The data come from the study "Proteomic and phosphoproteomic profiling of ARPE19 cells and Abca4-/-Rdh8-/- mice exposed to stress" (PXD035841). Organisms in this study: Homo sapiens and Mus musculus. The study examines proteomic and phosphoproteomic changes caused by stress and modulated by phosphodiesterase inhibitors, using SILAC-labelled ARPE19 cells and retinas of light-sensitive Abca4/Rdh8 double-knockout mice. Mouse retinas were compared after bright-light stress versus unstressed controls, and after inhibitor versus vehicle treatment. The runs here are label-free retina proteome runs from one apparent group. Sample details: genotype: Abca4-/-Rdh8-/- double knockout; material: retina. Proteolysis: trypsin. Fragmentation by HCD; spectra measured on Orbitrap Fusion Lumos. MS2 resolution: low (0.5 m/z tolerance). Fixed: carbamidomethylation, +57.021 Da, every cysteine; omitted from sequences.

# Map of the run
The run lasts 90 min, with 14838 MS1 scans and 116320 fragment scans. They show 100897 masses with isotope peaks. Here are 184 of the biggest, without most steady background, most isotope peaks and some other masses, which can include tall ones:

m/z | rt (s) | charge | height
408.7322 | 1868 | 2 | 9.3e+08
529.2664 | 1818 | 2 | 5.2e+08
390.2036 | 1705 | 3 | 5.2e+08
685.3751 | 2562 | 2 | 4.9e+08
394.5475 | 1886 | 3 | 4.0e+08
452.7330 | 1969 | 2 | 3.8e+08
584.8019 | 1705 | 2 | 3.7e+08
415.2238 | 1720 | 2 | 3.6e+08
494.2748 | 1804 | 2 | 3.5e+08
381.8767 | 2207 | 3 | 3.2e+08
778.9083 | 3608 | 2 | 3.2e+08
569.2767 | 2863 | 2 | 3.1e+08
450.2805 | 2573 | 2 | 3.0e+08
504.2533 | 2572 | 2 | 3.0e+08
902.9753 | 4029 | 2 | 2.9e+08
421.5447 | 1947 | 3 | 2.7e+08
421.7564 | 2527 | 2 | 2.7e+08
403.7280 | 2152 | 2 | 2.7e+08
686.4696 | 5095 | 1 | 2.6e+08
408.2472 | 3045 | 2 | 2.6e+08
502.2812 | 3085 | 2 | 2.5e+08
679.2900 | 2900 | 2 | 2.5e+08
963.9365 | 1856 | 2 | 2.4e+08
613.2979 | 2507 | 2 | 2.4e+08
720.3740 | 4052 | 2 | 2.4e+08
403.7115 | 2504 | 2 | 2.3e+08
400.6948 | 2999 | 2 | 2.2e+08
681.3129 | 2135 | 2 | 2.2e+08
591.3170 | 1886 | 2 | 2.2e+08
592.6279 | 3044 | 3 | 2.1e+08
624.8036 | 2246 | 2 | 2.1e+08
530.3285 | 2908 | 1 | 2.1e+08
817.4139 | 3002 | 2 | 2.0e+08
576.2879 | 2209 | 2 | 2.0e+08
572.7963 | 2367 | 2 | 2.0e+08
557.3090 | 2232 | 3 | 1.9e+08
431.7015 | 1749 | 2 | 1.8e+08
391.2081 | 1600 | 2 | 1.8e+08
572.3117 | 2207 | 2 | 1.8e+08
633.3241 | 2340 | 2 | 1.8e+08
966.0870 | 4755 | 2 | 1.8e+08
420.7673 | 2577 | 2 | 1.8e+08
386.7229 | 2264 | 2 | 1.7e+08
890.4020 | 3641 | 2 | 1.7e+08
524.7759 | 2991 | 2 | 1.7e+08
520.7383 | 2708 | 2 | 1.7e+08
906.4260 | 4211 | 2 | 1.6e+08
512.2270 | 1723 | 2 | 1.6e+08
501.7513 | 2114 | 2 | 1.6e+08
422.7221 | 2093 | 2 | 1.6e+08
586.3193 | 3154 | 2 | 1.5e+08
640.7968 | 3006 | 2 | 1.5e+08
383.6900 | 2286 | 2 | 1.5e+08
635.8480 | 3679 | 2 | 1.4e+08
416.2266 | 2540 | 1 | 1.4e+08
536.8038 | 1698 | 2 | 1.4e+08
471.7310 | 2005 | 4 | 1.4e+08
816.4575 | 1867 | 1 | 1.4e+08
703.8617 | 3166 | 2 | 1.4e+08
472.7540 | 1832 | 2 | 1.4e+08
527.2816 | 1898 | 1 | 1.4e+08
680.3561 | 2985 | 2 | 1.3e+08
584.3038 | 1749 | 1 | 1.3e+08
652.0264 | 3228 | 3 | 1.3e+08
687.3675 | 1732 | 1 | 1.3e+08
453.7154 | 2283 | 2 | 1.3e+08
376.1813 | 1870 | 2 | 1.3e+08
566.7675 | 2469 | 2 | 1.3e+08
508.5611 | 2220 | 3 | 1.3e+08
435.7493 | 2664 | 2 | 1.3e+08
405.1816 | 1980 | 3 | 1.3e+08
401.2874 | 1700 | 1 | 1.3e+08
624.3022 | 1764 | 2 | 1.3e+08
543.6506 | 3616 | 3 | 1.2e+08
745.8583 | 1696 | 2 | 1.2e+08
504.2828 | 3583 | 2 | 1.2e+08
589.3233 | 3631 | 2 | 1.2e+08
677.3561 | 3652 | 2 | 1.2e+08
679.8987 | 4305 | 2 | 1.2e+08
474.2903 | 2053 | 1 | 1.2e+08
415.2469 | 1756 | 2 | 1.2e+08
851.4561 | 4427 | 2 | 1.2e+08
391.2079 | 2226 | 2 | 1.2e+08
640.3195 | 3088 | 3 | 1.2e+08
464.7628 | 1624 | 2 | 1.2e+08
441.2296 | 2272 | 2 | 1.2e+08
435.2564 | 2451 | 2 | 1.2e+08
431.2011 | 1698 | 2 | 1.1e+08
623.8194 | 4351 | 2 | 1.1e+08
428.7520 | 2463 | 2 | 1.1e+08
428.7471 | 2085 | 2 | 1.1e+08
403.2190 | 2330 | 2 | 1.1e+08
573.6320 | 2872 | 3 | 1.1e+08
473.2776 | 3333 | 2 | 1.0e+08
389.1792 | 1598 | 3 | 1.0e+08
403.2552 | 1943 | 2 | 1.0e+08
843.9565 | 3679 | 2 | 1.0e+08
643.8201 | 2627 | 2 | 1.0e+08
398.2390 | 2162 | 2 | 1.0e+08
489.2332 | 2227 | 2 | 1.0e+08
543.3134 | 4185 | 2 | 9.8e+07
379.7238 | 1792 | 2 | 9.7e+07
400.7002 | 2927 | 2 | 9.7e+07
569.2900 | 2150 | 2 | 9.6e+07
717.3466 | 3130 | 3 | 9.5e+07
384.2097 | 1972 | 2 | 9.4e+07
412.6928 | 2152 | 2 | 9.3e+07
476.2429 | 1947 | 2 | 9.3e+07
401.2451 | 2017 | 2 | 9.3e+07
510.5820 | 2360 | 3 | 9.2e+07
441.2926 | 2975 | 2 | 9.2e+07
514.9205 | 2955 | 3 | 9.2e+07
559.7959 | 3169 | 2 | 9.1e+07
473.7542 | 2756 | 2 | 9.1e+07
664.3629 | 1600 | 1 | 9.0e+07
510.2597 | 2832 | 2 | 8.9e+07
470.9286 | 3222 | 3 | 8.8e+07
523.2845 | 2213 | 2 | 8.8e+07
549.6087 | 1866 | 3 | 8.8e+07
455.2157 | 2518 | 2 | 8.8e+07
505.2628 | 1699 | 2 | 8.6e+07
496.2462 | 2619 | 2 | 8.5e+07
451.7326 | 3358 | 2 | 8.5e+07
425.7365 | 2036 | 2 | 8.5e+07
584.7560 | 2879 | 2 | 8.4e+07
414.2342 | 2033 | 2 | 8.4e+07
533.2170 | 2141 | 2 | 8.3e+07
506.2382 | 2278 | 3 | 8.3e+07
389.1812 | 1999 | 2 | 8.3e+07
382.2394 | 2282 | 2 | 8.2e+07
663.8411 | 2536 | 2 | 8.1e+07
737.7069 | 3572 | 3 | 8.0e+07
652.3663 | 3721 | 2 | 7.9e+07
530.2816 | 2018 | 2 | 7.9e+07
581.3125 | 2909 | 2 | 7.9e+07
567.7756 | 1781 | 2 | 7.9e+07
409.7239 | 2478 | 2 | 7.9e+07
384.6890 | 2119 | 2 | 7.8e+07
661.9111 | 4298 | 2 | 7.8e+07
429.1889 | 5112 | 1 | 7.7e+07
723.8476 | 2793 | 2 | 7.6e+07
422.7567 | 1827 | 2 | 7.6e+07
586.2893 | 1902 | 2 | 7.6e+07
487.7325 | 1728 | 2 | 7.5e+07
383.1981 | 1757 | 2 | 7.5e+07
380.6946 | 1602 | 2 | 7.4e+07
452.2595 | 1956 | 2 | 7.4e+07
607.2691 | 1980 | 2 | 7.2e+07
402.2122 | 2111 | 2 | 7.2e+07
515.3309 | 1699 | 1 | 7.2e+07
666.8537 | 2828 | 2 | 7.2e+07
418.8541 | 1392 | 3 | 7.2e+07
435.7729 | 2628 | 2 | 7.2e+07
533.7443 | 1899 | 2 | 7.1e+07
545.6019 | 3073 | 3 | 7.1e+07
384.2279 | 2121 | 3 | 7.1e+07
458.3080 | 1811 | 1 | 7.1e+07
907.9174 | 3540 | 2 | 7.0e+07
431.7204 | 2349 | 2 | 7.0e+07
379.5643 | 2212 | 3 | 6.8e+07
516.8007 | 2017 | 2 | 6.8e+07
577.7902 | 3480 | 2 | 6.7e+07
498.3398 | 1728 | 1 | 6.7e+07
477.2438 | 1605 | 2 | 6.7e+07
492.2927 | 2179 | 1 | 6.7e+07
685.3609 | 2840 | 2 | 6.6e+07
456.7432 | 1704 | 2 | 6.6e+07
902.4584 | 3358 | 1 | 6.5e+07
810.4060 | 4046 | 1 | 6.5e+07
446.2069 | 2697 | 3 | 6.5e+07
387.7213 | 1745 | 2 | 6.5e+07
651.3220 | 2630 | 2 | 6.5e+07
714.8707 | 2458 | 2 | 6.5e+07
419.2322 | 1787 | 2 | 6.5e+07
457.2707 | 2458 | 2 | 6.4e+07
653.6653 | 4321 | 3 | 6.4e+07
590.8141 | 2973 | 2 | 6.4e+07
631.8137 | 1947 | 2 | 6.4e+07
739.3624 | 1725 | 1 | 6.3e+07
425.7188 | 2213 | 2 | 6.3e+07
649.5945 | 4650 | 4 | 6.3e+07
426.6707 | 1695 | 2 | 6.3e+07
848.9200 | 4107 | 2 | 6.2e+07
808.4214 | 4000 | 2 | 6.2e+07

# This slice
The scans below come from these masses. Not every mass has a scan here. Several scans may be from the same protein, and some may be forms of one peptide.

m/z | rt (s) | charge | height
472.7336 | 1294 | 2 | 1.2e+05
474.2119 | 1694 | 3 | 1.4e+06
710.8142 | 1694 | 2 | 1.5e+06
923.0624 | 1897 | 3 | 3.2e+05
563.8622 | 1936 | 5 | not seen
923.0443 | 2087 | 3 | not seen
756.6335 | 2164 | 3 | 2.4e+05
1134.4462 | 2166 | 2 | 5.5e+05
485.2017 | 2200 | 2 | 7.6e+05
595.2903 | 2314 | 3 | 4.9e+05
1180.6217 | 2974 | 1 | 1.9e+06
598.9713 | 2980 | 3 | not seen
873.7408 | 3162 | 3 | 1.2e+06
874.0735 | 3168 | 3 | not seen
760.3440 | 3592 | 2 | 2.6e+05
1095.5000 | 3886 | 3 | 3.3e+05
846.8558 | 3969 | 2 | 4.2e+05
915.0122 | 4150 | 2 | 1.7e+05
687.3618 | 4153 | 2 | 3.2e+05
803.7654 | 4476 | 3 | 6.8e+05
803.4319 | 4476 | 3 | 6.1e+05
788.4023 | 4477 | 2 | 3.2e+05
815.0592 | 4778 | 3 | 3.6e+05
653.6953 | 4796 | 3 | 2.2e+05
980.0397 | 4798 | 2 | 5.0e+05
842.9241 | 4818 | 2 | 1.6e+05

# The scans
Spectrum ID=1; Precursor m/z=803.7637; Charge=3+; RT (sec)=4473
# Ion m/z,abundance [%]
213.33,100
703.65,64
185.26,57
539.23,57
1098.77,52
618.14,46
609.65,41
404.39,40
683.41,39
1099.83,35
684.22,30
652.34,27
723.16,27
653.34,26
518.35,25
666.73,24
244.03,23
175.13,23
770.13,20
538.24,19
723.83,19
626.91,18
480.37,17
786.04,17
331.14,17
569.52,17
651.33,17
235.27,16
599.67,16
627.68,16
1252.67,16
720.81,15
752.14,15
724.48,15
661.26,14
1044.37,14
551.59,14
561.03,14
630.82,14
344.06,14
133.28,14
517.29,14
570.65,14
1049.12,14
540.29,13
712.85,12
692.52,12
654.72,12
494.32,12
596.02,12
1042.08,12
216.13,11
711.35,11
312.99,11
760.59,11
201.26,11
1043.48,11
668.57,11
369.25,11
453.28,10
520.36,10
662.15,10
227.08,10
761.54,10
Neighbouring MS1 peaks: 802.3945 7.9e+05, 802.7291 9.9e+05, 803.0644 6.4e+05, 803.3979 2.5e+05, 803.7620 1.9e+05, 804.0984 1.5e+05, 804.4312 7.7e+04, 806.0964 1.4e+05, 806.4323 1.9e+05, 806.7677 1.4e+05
ID: VLVTSVPHAMTGGDVLQWITQR via the M+1 peak
Confidence in the match: moderate, 75%
Other contenders: something unlisted, very weak, 25%
Peaks accounted for:
- y1, 175.13
- a2, 185.26
- b2, 213.33
- y3, 404.39
- y4, 517.29
- b10 2+, 518.35
- a7, 668.57
- b14 2+, 683.41
- y5, 703.65
- y19 2+, 1049.12
- y20 2+, 1098.77

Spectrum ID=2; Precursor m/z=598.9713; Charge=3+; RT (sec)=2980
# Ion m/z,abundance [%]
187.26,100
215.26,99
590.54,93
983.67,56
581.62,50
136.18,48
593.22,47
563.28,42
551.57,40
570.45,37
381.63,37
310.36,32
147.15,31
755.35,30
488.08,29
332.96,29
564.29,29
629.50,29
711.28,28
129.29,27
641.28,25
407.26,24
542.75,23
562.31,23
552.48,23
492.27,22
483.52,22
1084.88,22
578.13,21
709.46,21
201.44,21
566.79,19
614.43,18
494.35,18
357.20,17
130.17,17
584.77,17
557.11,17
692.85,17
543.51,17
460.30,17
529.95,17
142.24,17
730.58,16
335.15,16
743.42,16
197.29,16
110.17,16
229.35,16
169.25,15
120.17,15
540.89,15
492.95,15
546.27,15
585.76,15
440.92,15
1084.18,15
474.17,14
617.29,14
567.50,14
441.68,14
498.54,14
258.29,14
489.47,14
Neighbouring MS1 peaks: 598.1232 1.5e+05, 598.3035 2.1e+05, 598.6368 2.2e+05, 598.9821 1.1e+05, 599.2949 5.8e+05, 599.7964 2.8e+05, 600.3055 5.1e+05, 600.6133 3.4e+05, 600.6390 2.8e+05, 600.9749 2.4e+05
ID: EQEEAAAPRGPPQVTSK
Confidence in the match: strong, 90%
Peaks accounted for:
- y1, 147.15
- b2, 258.29
- y3, 335.15
- y8 2+, 407.26
- y5, 562.31
- prec-H2O 3+, 593.22
- b12 2+, 617.29
- b6-NH3 or y6-H2O, 641.28
- b7-H2O, 711.28

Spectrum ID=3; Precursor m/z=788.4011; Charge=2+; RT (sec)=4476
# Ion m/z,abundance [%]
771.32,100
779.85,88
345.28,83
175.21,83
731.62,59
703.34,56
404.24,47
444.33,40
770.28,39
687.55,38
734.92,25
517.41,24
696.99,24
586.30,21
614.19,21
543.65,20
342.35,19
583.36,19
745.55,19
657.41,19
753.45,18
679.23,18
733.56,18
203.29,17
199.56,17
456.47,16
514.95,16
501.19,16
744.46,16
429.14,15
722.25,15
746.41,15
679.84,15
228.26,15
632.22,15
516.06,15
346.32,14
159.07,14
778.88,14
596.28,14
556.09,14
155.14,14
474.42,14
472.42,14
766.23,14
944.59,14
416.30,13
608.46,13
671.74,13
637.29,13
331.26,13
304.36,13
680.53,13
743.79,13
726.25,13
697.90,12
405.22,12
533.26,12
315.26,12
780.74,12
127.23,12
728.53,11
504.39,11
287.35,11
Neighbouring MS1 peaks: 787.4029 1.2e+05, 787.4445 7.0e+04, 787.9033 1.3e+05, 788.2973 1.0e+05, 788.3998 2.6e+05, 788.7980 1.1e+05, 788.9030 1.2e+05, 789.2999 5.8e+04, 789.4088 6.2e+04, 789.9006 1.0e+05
ID: AMTGGDVLQWITQR
Confidence in the match: very strong, 99%
Peaks accounted for:
- immonium W, 159.07
- y1 or a2, 175.21
- b2, 203.29
- b3, 304.36
- y3, 404.24
- y3 iso1, 405.22
- y4, 517.41
- b6, 533.26
- y10 2+, 608.46
- b7, 632.22
- y12 2+, 687.55
- y5, 703.34
- b8, 745.55
- prec-H2O 2+, 779.85
- y7, 944.59

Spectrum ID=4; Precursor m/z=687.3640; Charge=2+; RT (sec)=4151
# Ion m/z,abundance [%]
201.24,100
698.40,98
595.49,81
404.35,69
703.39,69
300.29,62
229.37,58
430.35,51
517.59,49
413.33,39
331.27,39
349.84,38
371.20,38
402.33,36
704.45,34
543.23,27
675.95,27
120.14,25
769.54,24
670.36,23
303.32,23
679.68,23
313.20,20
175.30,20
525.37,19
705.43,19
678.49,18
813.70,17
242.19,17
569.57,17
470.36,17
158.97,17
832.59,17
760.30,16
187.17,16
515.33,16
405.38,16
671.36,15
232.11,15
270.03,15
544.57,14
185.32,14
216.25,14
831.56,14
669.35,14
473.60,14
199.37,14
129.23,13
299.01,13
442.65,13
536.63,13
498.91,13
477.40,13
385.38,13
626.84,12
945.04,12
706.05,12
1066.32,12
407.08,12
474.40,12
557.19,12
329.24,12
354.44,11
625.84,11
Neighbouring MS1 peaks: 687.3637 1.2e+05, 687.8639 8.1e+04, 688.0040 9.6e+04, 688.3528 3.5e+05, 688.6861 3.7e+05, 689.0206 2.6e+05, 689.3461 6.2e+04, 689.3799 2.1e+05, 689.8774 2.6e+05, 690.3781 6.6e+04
Compared with scan 3, the neutral mass is about 202.07 Da lighter. Recurring here: that scan's y3, y4 and y5. Moved by the same mass: scan 3's b6 to 331.27 (b4 here), b7 to 430.35 (b5 here).
ID: TGGDVLQWITQR
Confidence in the match: very strong, 99%
Peaks accounted for:
- y1, 175.30
- b3, 216.25
- y2, 303.32
- b4-H2O, 313.20
- b4, 331.27
- a5, 402.33
- y3, 404.35
- y3 iso1, 405.38
- b5, 430.35
- y4, 517.59
- b6-H2O, 525.37
- prec-H2O 2+, 678.49
- y5, 703.39
- y5 iso1, 704.45
- y6, 831.56

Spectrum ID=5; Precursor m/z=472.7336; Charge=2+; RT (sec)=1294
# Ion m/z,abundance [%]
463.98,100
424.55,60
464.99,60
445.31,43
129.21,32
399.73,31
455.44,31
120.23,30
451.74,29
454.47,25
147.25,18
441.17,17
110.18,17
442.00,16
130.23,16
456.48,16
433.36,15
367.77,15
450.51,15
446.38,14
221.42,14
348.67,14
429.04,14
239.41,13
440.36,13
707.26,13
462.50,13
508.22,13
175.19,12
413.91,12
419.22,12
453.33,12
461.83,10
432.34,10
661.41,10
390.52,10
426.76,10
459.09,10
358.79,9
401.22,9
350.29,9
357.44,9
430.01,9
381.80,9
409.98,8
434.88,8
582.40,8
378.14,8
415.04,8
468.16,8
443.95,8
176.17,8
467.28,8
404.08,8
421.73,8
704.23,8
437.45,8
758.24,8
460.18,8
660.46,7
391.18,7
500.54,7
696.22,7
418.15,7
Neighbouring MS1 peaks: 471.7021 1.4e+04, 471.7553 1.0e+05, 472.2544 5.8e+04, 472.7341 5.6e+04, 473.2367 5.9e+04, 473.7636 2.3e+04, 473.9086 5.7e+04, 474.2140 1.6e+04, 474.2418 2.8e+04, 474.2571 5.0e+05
ID: FTNHPSNK
Confidence in the match: very strong, 98%
Peaks accounted for:
- immonium H, 110.18
- y1-H2O, 129.21
- y1, 147.25
- y4, 445.31
- y4 iso1, 446.38
- prec-H2O 2+, 463.98
- b4, 500.54
- y5, 582.40

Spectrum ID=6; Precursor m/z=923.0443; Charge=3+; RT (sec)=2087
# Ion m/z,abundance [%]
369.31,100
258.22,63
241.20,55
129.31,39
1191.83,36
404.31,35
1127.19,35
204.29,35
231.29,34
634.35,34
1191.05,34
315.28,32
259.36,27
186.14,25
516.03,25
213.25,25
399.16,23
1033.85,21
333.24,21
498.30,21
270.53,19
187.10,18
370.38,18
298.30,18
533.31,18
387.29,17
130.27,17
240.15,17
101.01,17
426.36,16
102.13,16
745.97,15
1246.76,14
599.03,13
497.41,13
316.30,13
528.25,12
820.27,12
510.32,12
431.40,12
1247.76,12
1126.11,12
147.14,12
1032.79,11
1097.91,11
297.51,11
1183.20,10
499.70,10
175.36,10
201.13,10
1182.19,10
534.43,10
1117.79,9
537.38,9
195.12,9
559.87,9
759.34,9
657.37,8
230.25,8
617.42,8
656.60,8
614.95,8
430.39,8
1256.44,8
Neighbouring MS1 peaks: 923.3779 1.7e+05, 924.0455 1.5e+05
ID: EEQEGETEAEGKEDEQEGETEAEGK
Confidence in the match: very strong, 99%
Peaks accounted for:
- y1, 147.14
- y2-H2O, 186.14
- y2, 204.29
- a2, 231.29
- b2-H2O, 241.20
- y3, 333.24
- b3 or y4-NH3, 387.29
- y4, 404.31
- b4-H2O, 498.30
- y5, 533.31
- y6, 634.35
- y20 2+, 1097.91
- y22 2+, 1191.05

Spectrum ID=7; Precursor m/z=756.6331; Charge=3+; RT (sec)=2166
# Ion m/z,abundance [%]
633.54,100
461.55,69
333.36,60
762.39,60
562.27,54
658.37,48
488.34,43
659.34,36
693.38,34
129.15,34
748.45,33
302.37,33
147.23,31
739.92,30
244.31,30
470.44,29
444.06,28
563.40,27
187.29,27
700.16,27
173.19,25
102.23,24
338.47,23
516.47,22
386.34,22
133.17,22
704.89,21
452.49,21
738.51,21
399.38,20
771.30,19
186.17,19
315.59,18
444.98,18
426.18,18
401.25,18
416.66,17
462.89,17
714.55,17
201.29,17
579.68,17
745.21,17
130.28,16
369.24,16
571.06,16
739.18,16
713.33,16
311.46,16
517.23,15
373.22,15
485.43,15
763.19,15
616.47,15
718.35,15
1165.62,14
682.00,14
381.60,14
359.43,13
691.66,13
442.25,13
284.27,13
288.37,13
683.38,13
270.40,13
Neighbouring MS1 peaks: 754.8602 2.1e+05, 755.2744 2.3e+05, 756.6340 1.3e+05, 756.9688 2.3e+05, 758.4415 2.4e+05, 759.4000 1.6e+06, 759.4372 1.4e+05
ID: DGEGETEANAEDQCEATQGEK
Confidence in the match: very strong, 99%
Peaks accounted for:
- y1-H2O, 129.15
- y1, 147.23
- b2, 173.19
- b3-H2O, 284.27
- b3, 302.37
- y3, 333.36
- b4, 359.43
- y4, 461.55
- b5, 488.34
- y5, 562.27
- y6-NH3, 616.47
- y6, 633.54
- y12 2+, 683.38
- b7, 718.35
- y7, 762.39
- y7 iso1, 763.19
- y10, 1165.62

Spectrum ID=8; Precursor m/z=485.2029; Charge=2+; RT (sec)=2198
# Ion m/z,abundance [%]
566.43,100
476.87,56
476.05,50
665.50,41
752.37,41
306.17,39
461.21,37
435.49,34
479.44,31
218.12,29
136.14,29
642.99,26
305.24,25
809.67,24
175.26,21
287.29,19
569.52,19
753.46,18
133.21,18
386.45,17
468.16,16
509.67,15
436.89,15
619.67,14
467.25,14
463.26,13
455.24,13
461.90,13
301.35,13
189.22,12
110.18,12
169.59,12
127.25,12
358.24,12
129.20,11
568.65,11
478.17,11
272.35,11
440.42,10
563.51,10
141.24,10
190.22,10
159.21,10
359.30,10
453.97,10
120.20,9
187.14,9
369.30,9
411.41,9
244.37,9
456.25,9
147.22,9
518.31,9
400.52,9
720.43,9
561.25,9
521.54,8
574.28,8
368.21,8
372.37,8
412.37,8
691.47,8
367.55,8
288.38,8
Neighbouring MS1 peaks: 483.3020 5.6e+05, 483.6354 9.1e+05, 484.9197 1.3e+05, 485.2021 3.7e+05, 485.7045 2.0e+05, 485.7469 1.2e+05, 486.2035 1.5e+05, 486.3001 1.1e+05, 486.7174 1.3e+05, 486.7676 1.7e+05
ID: CGSVMEMR
Confidence in the match: very strong, 99%
Peaks accounted for:
- a1, 133.21
- y1, 175.26
- b2, 218.12
- b3-H2O, 287.29
- b3, 305.24
- y2, 306.17
- y3, 435.49
- prec-H2O 2+, 476.05
- y4, 566.43
- y5, 665.50
- y6, 752.37
- y6 iso1, 753.46
- y7, 809.67

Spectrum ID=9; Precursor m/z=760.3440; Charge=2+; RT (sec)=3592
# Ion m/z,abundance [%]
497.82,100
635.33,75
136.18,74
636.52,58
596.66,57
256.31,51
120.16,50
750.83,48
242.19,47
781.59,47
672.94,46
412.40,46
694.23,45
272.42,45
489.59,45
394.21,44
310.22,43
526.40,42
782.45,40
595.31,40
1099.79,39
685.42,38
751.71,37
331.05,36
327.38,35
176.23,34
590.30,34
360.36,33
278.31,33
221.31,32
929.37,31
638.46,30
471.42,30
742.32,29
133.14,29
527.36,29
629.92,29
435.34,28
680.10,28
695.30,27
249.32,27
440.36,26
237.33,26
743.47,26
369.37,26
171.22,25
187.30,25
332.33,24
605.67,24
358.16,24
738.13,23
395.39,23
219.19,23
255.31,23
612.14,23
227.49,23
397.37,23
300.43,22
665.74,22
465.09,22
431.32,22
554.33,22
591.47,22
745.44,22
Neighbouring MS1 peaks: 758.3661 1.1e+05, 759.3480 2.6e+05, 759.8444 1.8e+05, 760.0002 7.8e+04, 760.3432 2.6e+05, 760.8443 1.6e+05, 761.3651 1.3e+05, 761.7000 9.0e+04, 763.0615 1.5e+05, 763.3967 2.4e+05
ID: FTYNPM[Oxidation]DPLDYK
Confidence in the match: very strong, 98%
Peaks accounted for:
- immonium Y, 136.18
- a2, 221.31
- b2, 249.32
- y2, 310.22
- b3, 412.40
- y8 2+, 497.82
- b4, 526.40
- y5, 635.33

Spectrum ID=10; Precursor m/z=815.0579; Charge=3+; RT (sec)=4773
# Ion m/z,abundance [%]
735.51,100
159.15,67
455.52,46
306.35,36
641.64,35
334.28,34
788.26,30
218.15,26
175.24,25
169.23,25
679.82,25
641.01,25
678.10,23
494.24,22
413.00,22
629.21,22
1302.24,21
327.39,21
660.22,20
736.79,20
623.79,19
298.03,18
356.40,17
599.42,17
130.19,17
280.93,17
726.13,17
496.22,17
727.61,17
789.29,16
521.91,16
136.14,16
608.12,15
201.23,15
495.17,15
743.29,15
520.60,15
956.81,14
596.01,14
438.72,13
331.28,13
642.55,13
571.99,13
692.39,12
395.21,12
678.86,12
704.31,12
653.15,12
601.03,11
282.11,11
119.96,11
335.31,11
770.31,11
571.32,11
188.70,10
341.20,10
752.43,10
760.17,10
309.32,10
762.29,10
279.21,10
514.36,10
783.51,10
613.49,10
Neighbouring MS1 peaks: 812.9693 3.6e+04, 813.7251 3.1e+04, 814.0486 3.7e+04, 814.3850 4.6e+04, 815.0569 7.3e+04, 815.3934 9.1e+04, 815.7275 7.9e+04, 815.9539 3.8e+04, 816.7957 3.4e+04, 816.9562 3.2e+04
ID: FWPTQQWPAEDTDYAIYLAK
Confidence in the match: strong, 90%
Peaks accounted for:
- immonium F, 119.96
- immonium Y, 136.14
- immonium W, 159.15
- y2, 218.15
- a2, 306.35
- y3, 331.28
- b2, 334.28
- y4, 494.24
- b5, 660.22
- y13 2+, 735.51
- b6-H2O, 770.31
- b6, 788.26
- b6 iso1, 789.29

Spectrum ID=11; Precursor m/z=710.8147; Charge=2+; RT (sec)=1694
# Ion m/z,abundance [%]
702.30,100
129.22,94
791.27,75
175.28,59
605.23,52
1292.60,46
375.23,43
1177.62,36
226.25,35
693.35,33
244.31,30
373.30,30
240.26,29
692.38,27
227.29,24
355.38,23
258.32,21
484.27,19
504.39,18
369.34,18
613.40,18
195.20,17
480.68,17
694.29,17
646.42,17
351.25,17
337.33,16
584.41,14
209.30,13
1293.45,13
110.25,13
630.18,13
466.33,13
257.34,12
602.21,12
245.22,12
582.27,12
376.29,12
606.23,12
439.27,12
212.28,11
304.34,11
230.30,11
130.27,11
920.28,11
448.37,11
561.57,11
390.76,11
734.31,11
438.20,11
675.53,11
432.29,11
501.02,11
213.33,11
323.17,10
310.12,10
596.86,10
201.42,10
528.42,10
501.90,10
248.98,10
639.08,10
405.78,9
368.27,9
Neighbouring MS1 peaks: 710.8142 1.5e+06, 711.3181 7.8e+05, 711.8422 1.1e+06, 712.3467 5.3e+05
ID: KDEQEGETEAER
Confidence in the match: very strong, 99%
Peaks accounted for:
- y1, 175.28
- b2-H2O, 226.25
- b2, 244.31
- y2, 304.34
- b3-H2O, 355.38
- b3, 373.30
- y3, 375.23
- y3 iso1, 376.29
- b4-NH3, 484.27
- y4, 504.39
- y5, 605.23
- y5 iso1, 606.23
- b5-NH3, 613.40
- b5, 630.18
- prec-H2O 2+, 702.30
- y6, 734.31
- y7, 791.27
- y8, 920.28
- y10, 1177.62
- y11, 1292.60
- y11 iso1, 1293.45

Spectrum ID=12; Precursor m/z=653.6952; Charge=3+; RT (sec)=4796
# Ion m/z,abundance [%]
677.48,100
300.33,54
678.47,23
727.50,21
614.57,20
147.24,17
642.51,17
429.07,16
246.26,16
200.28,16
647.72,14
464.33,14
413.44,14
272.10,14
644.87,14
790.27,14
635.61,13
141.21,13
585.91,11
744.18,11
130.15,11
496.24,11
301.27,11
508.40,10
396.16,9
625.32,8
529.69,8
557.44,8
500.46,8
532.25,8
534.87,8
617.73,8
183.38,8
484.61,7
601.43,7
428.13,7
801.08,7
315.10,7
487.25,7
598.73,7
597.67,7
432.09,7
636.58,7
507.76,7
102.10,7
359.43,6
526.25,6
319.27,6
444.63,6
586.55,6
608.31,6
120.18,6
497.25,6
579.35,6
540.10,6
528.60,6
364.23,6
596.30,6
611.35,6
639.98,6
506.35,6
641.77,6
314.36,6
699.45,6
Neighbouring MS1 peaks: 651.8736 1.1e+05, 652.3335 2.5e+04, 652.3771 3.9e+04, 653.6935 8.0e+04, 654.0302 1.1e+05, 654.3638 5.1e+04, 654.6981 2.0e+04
ID: LWISNLEAQNLGNFIVK
Confidence in the match: very strong, 99%
Peaks accounted for:
- immonium F, 120.18
- y1-NH3, 130.15
- y1, 147.24
- y2, 246.26
- b2, 300.33
- y3, 359.43
- b3, 413.44
- b8 2+, 464.33
- b4, 500.46
- y4, 506.35
- b5, 614.57
- y6, 677.48
- y6 iso1, 678.47
- b6 or b13 2+, 727.50
- b14 2+, 801.08

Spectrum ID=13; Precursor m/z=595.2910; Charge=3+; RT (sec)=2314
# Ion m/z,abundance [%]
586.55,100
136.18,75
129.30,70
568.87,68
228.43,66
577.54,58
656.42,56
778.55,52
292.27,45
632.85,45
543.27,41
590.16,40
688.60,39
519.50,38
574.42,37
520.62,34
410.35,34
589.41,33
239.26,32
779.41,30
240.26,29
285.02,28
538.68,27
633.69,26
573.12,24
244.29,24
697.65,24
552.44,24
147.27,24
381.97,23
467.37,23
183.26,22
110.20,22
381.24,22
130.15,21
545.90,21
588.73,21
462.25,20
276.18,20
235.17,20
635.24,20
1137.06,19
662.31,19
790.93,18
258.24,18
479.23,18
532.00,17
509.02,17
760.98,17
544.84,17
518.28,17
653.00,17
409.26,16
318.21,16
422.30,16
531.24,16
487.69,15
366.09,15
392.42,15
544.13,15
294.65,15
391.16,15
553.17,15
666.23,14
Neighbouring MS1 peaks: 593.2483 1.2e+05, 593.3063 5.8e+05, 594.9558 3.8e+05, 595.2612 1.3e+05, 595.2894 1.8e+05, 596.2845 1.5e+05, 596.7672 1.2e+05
ID: GAVYQKPPESDTESFK via the M+1 peak
Confidence in the match: very strong, 99%
Peaks accounted for:
- b2 or y1-H2O, 129.30
- immonium Y, 136.18
- y1, 147.27
- b3, 228.43
- y3, 381.24
- b5, 519.50
- y10 2+, 568.87
- prec-H2O 3+, 589.41
- y11 2+, 632.85
- y13 2+, 778.55

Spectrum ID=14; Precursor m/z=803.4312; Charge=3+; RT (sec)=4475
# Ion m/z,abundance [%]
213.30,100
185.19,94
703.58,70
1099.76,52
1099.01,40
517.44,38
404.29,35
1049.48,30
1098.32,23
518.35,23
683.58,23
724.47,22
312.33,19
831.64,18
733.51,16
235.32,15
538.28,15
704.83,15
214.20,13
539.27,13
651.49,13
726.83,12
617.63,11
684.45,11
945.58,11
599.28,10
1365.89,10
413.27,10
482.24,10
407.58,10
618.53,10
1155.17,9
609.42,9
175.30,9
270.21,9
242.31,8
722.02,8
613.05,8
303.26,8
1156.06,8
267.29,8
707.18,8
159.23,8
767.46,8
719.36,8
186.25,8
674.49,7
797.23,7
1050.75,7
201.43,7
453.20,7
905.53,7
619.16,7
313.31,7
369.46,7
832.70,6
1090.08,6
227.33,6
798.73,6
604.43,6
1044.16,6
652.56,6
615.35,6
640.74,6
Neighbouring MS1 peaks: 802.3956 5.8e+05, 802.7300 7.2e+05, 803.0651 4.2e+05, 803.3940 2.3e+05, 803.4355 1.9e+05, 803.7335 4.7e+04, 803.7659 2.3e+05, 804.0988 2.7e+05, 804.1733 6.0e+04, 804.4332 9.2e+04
Against scan 3, this peptide measures about 832.48 Da heavier. The two peak together, so the shorter may have broken off the longer in the ion source. Shared peaks include scan 3's y3, y4 and y5. Shifted by that mass: scan 3's b6 to 1365.89 (b14 here).
ID: VLVTSVPHAMTGGDVLQWITQR
Confidence in the match: very strong, 99%
Peaks accounted for:
- immonium W, 159.23
- y1, 175.30
- a2, 185.19
- b2, 213.30
- y2, 303.26
- b3, 312.33
- y3, 404.29
- b4, 413.27
- y4, 517.44
- y16 3+, 604.43
- b14-H2O 2+, 674.49
- b14 2+, 683.58
- y5, 703.58
- y6, 831.64
- y6 iso1, 832.70
- y16 2+, 905.53
- y19 2+, 1049.48
- y20 2+, 1099.01
- y21 2+, 1155.17
- b14, 1365.89

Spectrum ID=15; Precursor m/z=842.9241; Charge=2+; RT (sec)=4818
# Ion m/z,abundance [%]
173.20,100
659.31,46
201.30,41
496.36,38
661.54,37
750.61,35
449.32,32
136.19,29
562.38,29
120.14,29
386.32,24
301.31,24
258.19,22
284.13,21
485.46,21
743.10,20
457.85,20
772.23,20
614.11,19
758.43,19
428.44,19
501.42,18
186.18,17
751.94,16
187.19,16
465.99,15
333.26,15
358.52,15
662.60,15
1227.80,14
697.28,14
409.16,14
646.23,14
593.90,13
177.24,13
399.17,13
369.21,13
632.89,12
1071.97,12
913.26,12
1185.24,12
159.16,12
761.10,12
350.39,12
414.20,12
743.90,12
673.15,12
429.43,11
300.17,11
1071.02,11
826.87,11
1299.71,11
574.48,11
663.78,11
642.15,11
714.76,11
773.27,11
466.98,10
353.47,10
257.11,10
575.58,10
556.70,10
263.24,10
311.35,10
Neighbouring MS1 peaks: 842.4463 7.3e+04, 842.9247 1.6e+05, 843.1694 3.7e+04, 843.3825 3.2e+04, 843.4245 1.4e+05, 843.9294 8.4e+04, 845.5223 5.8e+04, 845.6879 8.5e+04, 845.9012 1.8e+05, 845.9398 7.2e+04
ID: SIGQDIEVALYSFDK
Confidence in the match: very strong, 99%
Peaks accounted for:
- immonium F, 120.14
- immonium Y, 136.19
- a2, 173.20
- b2, 201.30
- b3, 258.19
- b4-NH3, 369.21
- b4, 386.32
- y3, 409.16
- y4, 496.36
- b5, 501.42
- b6, 614.11
- y5, 659.31
- y6, 772.23
- y6 iso1, 773.27
- y11, 1299.71

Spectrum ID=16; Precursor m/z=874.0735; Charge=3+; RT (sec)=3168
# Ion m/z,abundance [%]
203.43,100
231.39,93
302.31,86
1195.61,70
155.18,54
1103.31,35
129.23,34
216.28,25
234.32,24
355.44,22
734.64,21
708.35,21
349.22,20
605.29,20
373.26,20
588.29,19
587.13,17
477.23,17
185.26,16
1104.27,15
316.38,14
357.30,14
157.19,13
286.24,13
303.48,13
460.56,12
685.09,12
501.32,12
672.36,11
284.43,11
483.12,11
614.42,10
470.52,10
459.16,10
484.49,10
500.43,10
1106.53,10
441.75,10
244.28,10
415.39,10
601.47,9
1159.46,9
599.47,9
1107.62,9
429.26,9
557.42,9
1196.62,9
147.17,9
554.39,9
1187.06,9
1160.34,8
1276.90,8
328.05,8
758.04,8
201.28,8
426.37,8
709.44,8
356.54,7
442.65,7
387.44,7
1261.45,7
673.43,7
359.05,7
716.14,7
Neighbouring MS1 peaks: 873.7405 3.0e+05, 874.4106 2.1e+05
ID: VMALGDLSKPSEDAVEENEQQDSK via the M+1 peak
Confidence in the match: very weak, 30%
Other contenders: VMALGDLSKPSEDAVEEN[Deamidated]EQQDSK, very weak, 30%; something unlisted, weak, 40%
The 1 Da shift has two readings: isotope or deamidation.
Peaks accounted for (best match):
- y1-H2O, 129.23
- y1, 147.17
- a2, 203.43
- y2-H2O, 216.28
- b2, 231.39
- y2, 234.32
- b3, 302.31
- y3, 349.22
- a4, 387.44
- b4, 415.39
- y4, 477.23
- y5-NH3, 588.29
- y5, 605.29
- y6, 734.64
- y20 2+, 1103.31
- y9, 1106.53
- y21 2+, 1159.46

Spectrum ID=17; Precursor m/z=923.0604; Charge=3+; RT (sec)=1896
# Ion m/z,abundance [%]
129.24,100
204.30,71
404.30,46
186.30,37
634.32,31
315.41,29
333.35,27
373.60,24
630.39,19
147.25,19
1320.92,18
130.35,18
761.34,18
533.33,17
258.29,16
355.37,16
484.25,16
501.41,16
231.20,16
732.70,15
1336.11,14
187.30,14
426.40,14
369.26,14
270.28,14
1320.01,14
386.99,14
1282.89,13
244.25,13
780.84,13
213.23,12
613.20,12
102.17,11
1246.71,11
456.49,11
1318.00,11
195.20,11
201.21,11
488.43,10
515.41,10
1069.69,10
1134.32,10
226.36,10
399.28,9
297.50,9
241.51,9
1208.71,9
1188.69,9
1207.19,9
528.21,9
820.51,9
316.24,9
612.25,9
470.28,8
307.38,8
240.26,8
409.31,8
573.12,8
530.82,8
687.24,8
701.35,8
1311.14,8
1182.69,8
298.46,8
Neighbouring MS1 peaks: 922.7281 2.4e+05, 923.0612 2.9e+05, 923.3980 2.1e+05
ID: KDEQEGETEAEGKEEQ[Deamidated]EGETEAEGK
Confidence in the match: strong, 95%
Peaks accounted for:
- y1-H2O, 129.24
- y1, 147.25
- y2-H2O, 186.30
- y2, 204.30
- b2, 244.25
- y3, 333.35
- b3-H2O, 355.37
- y4, 404.30
- b4-NH3, 484.25
- b4, 501.41
- y5, 533.33
- b5, 630.39
- y6, 634.32
- b6, 687.24
- y14 2+, 761.34
- b14 2+, 780.84
- y8, 820.51
- y20 2+, 1069.69
- y21 2+, 1134.32
- b21 2+, 1182.69
- b11, 1246.71
- b23 2+, 1282.89
- y24 2+, 1320.01

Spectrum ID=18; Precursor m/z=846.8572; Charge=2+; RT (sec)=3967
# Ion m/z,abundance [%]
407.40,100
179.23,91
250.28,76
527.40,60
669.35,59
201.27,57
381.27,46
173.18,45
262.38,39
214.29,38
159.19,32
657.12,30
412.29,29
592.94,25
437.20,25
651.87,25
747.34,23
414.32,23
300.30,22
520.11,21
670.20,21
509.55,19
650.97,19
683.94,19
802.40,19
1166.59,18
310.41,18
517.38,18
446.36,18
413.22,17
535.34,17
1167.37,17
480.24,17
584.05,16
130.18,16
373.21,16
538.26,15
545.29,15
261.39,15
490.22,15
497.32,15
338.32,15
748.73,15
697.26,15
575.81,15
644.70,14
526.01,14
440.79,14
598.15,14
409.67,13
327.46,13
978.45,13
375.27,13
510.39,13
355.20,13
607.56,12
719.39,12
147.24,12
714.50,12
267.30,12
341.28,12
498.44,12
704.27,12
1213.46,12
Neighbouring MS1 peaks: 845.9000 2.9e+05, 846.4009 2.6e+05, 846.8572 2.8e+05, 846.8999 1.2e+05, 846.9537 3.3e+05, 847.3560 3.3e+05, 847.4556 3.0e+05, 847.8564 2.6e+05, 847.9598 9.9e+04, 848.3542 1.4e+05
ID: EHAVTMPCTWVMAC
Confidence in the match: very strong, 99%
Peaks accounted for:
- immonium W, 159.19
- y1, 179.23
- y2, 250.28
- b2, 267.30
- a3, 310.41
- b3, 338.32
- y3, 381.27
- b4, 437.20
- y4, 480.24
- b5, 538.26
- b10 2+, 607.56
- b11 2+, 657.12
- b6, 669.35
- b6 iso1, 670.20
- b10, 1213.46

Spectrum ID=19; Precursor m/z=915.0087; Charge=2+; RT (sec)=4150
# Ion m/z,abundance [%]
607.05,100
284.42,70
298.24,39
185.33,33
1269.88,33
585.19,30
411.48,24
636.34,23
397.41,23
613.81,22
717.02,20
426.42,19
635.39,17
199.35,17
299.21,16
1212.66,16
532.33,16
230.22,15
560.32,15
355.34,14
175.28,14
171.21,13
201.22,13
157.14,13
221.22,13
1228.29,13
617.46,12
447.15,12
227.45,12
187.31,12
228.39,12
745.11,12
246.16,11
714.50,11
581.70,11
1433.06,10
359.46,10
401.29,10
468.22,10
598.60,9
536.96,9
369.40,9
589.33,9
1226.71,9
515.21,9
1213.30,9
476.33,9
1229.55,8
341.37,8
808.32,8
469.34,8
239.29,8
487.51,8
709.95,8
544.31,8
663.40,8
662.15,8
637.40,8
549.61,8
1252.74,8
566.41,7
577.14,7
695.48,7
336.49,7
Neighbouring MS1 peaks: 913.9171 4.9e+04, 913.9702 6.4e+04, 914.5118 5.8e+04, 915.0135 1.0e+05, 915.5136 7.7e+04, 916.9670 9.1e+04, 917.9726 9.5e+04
ID: none found

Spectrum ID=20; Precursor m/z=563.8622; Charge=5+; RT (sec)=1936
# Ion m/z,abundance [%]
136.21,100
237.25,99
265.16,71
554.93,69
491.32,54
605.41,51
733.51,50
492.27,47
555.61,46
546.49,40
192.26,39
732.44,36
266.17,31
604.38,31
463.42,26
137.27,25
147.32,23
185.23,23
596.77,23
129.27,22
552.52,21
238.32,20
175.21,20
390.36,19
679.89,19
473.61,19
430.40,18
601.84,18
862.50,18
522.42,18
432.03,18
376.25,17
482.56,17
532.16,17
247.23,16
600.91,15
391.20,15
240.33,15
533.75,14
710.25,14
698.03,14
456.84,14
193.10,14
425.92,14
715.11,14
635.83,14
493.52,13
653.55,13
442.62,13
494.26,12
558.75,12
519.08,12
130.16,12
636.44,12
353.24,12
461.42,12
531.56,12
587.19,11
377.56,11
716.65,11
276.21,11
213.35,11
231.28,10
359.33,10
ID: VIQWCTHHKDDPPPPEDDENKEK via the M+1 peak
Confidence in the match: very weak, 30%
Other contenders: something unlisted, moderate, 70%
Peaks accounted for:
- a2, 185.23
- b2, 213.35
- y2, 276.21
- b7 2+, 463.42
- y10 2+, 600.91
- b10 2+, 653.55
- y12 2+, 698.03

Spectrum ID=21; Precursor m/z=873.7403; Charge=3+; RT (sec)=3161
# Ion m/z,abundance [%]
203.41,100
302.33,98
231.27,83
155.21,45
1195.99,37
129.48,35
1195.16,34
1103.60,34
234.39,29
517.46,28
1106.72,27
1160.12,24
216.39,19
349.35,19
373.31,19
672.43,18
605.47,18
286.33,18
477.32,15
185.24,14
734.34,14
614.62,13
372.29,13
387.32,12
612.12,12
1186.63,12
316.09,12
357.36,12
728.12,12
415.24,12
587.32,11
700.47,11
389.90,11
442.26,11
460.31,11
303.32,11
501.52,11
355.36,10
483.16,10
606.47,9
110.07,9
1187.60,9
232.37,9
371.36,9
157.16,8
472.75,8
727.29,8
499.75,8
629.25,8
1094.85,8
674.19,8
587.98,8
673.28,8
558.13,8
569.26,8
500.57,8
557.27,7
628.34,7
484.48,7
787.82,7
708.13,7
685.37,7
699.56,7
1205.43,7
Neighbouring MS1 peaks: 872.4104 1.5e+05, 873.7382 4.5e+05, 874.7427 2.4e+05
ID: VMALGDLSKPSEDAVEENEQQDSK
Confidence in the match: very strong, 99%
Peaks accounted for:
- a2, 203.41
- b2, 231.27
- y2, 234.39
- b3, 302.33
- y3, 349.35
- y4-NH3, 460.31
- y4, 477.32
- y5, 605.47
- b7, 700.47
- b14 2+, 708.13
- y6, 734.34
- y9, 1106.72
- y22 2+, 1195.16

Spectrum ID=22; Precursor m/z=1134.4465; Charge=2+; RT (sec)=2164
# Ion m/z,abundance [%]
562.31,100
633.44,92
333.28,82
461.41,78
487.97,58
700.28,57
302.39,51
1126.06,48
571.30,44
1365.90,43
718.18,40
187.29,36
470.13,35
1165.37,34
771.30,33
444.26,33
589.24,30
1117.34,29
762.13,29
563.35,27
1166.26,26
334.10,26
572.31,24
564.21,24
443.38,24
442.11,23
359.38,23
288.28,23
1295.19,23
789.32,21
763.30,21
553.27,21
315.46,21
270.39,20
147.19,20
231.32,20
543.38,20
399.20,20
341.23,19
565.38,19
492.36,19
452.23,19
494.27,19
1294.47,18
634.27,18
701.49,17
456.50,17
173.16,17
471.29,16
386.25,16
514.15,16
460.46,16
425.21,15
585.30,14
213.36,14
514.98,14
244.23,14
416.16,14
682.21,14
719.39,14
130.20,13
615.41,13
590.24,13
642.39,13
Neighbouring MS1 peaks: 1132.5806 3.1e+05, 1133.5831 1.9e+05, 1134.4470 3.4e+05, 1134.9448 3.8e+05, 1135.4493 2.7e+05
Same neutral mass as scan 7, at another charge and at about the same time. The peaks in common include that scan's b5, b7, y1, y3, y4, y5, y6 and y10.
ID: DGEGETEANAEDQCEATQGEK
Confidence in the match: very strong, 99%
Peaks accounted for:
- y1-NH3, 130.20
- y1, 147.19
- b2, 173.16
- b3, 302.39
- y3, 333.28
- b4-H2O, 341.23
- b4, 359.38
- y4, 461.41
- b5-H2O, 470.13
- b5, 487.97
- y5, 562.31
- y5 iso1, 563.35
- b6-H2O, 571.30
- b6, 589.24
- b6 iso1, 590.24
- y6-H2O, 615.41
- y6, 633.44
- y6 iso1, 634.27
- b7-H2O, 700.28
- b7, 718.18
- b8-H2O, 771.30
- b8, 789.32
- y10, 1165.37
- y10 iso1, 1166.26
- y11, 1294.47
- y12, 1365.90

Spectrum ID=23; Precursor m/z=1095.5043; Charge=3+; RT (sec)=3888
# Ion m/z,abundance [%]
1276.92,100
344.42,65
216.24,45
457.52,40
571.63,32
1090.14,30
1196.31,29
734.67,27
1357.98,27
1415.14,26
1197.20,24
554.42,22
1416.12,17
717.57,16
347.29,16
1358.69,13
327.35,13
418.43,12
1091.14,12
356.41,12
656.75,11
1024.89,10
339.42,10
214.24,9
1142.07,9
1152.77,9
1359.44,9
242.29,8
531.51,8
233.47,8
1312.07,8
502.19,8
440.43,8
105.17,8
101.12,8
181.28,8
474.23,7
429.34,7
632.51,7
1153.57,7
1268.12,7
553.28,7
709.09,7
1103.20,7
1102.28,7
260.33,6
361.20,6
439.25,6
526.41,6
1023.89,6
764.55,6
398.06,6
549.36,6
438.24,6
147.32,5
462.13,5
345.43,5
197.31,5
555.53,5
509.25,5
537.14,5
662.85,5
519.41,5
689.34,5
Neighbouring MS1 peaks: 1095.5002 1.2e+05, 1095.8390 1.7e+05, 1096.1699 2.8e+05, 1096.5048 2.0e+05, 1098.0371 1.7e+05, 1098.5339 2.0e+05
ID: SQQLNYCSTCAEIMATDGLHENETLASLK
Confidence in the match: very strong, 99%
Peaks accounted for:
- y1, 147.32
- b2, 216.24
- y2-H2O, 242.29
- y2, 260.33
- b3-NH3, 327.35
- b3, 344.42
- y3, 347.29
- y4, 418.43
- b4-NH3, 440.43
- b4, 457.52
- y5, 531.51
- b5-NH3, 554.42
- b5-NH3 iso1, 555.53
- b5 or y10 2+, 571.63
- y6, 632.51
- y12 2+, 656.75
- b6-NH3, 717.57
- b6, 734.67
- y14 2+, 764.55
- y20 2+, 1102.28
- y10, 1142.07
- y21 2+, 1152.77
- y22 2+, 1196.31
- y12, 1312.07
- y24 2+, 1357.98

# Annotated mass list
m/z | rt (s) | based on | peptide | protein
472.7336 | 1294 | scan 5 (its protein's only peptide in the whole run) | FTNHPSNK | Mbd2 (rests on one peptide)
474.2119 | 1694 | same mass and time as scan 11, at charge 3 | KDEQEGETEAER | Slc24a1
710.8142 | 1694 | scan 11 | KDEQEGETEAER | Slc24a1
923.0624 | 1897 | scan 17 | KDEQEGETEAEGKEEQ[Deamidated]EGETEAEGK | Slc24a1
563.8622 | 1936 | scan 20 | VIQWCTHHKDDPPPPEDDENKEK via the M+1 peak (only a guess) | Skp1, if the peptide is right
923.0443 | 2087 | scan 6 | EEQEGETEAEGKEDEQEGETEAEGK | Slc24a1
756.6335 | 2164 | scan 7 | DGEGETEANAEDQCEATQGEK | Slc24a1
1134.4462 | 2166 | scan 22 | DGEGETEANAEDQCEATQGEK | Slc24a1
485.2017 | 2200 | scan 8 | CGSVMEMR | Atp1a1
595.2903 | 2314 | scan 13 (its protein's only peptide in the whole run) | GAVYQKPPESDTESFK via the M+1 peak | Samd7 (rests on one peptide)
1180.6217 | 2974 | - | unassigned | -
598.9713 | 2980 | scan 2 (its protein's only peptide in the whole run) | EQEEAAAPRGPPQVTSK | EXOC8 (rests on one peptide)
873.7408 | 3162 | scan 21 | VMALGDLSKPSEDAVEENEQQDSK | Slc24a1
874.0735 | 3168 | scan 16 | VMALGDLSKPSEDAVEENEQQDSK via the M+1 peak (only a guess) | Slc24a1, if the peptide is right
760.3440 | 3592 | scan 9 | FTYNPM[Oxidation]DPLDYK | Crx
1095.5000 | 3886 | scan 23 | SQQLNYCSTCAEIMATDGLHENETLASLK | Gnb5
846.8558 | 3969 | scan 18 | EHAVTMPCTWVMAC | Gnb5
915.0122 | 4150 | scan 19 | unassigned | -
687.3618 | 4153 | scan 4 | TGGDVLQWITQR | Rgs9
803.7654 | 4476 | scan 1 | VLVTSVPHAMTGGDVLQWITQR via the M+1 peak (uncertain) | Rgs9, if the peptide is right
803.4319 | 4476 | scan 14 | VLVTSVPHAMTGGDVLQWITQR | Rgs9
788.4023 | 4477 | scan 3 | AMTGGDVLQWITQR | Rgs9
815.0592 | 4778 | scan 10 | FWPTQQWPAEDTDYAIYLAK | Rgs9
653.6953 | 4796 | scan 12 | LWISNLEAQNLGNFIVK | Rgs9
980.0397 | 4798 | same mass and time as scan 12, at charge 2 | LWISNLEAQNLGNFIVK | Rgs9
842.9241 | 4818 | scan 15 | SIGQDIEVALYSFDK | Nsf

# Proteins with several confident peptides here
- Scans 3, 4, 10, 12 and 14: 5 peptides of Regulator of G-protein signaling 9 (Rgs9, O54828). These scans cover residues 41-79 and 108-127 of its 675 residues. Scan 1 may belong here too.
- Scans 6, 7, 11, 17, 21 and 22: 5 peptides of Sodium/potassium/calcium exchanger 1 (Slc24a1, Q91WD8). These scans cover residues 589-612, 737-748, 787-824 and 867-887 of its 1130 residues. Scan 16 may belong here too.
- Scans 18 and 23: 2 peptides of Guanine nucleotide-binding protein subunit beta-5 (Gnb5, P62881). These scans cover residues 30-58 and 140-153 of its 395 residues.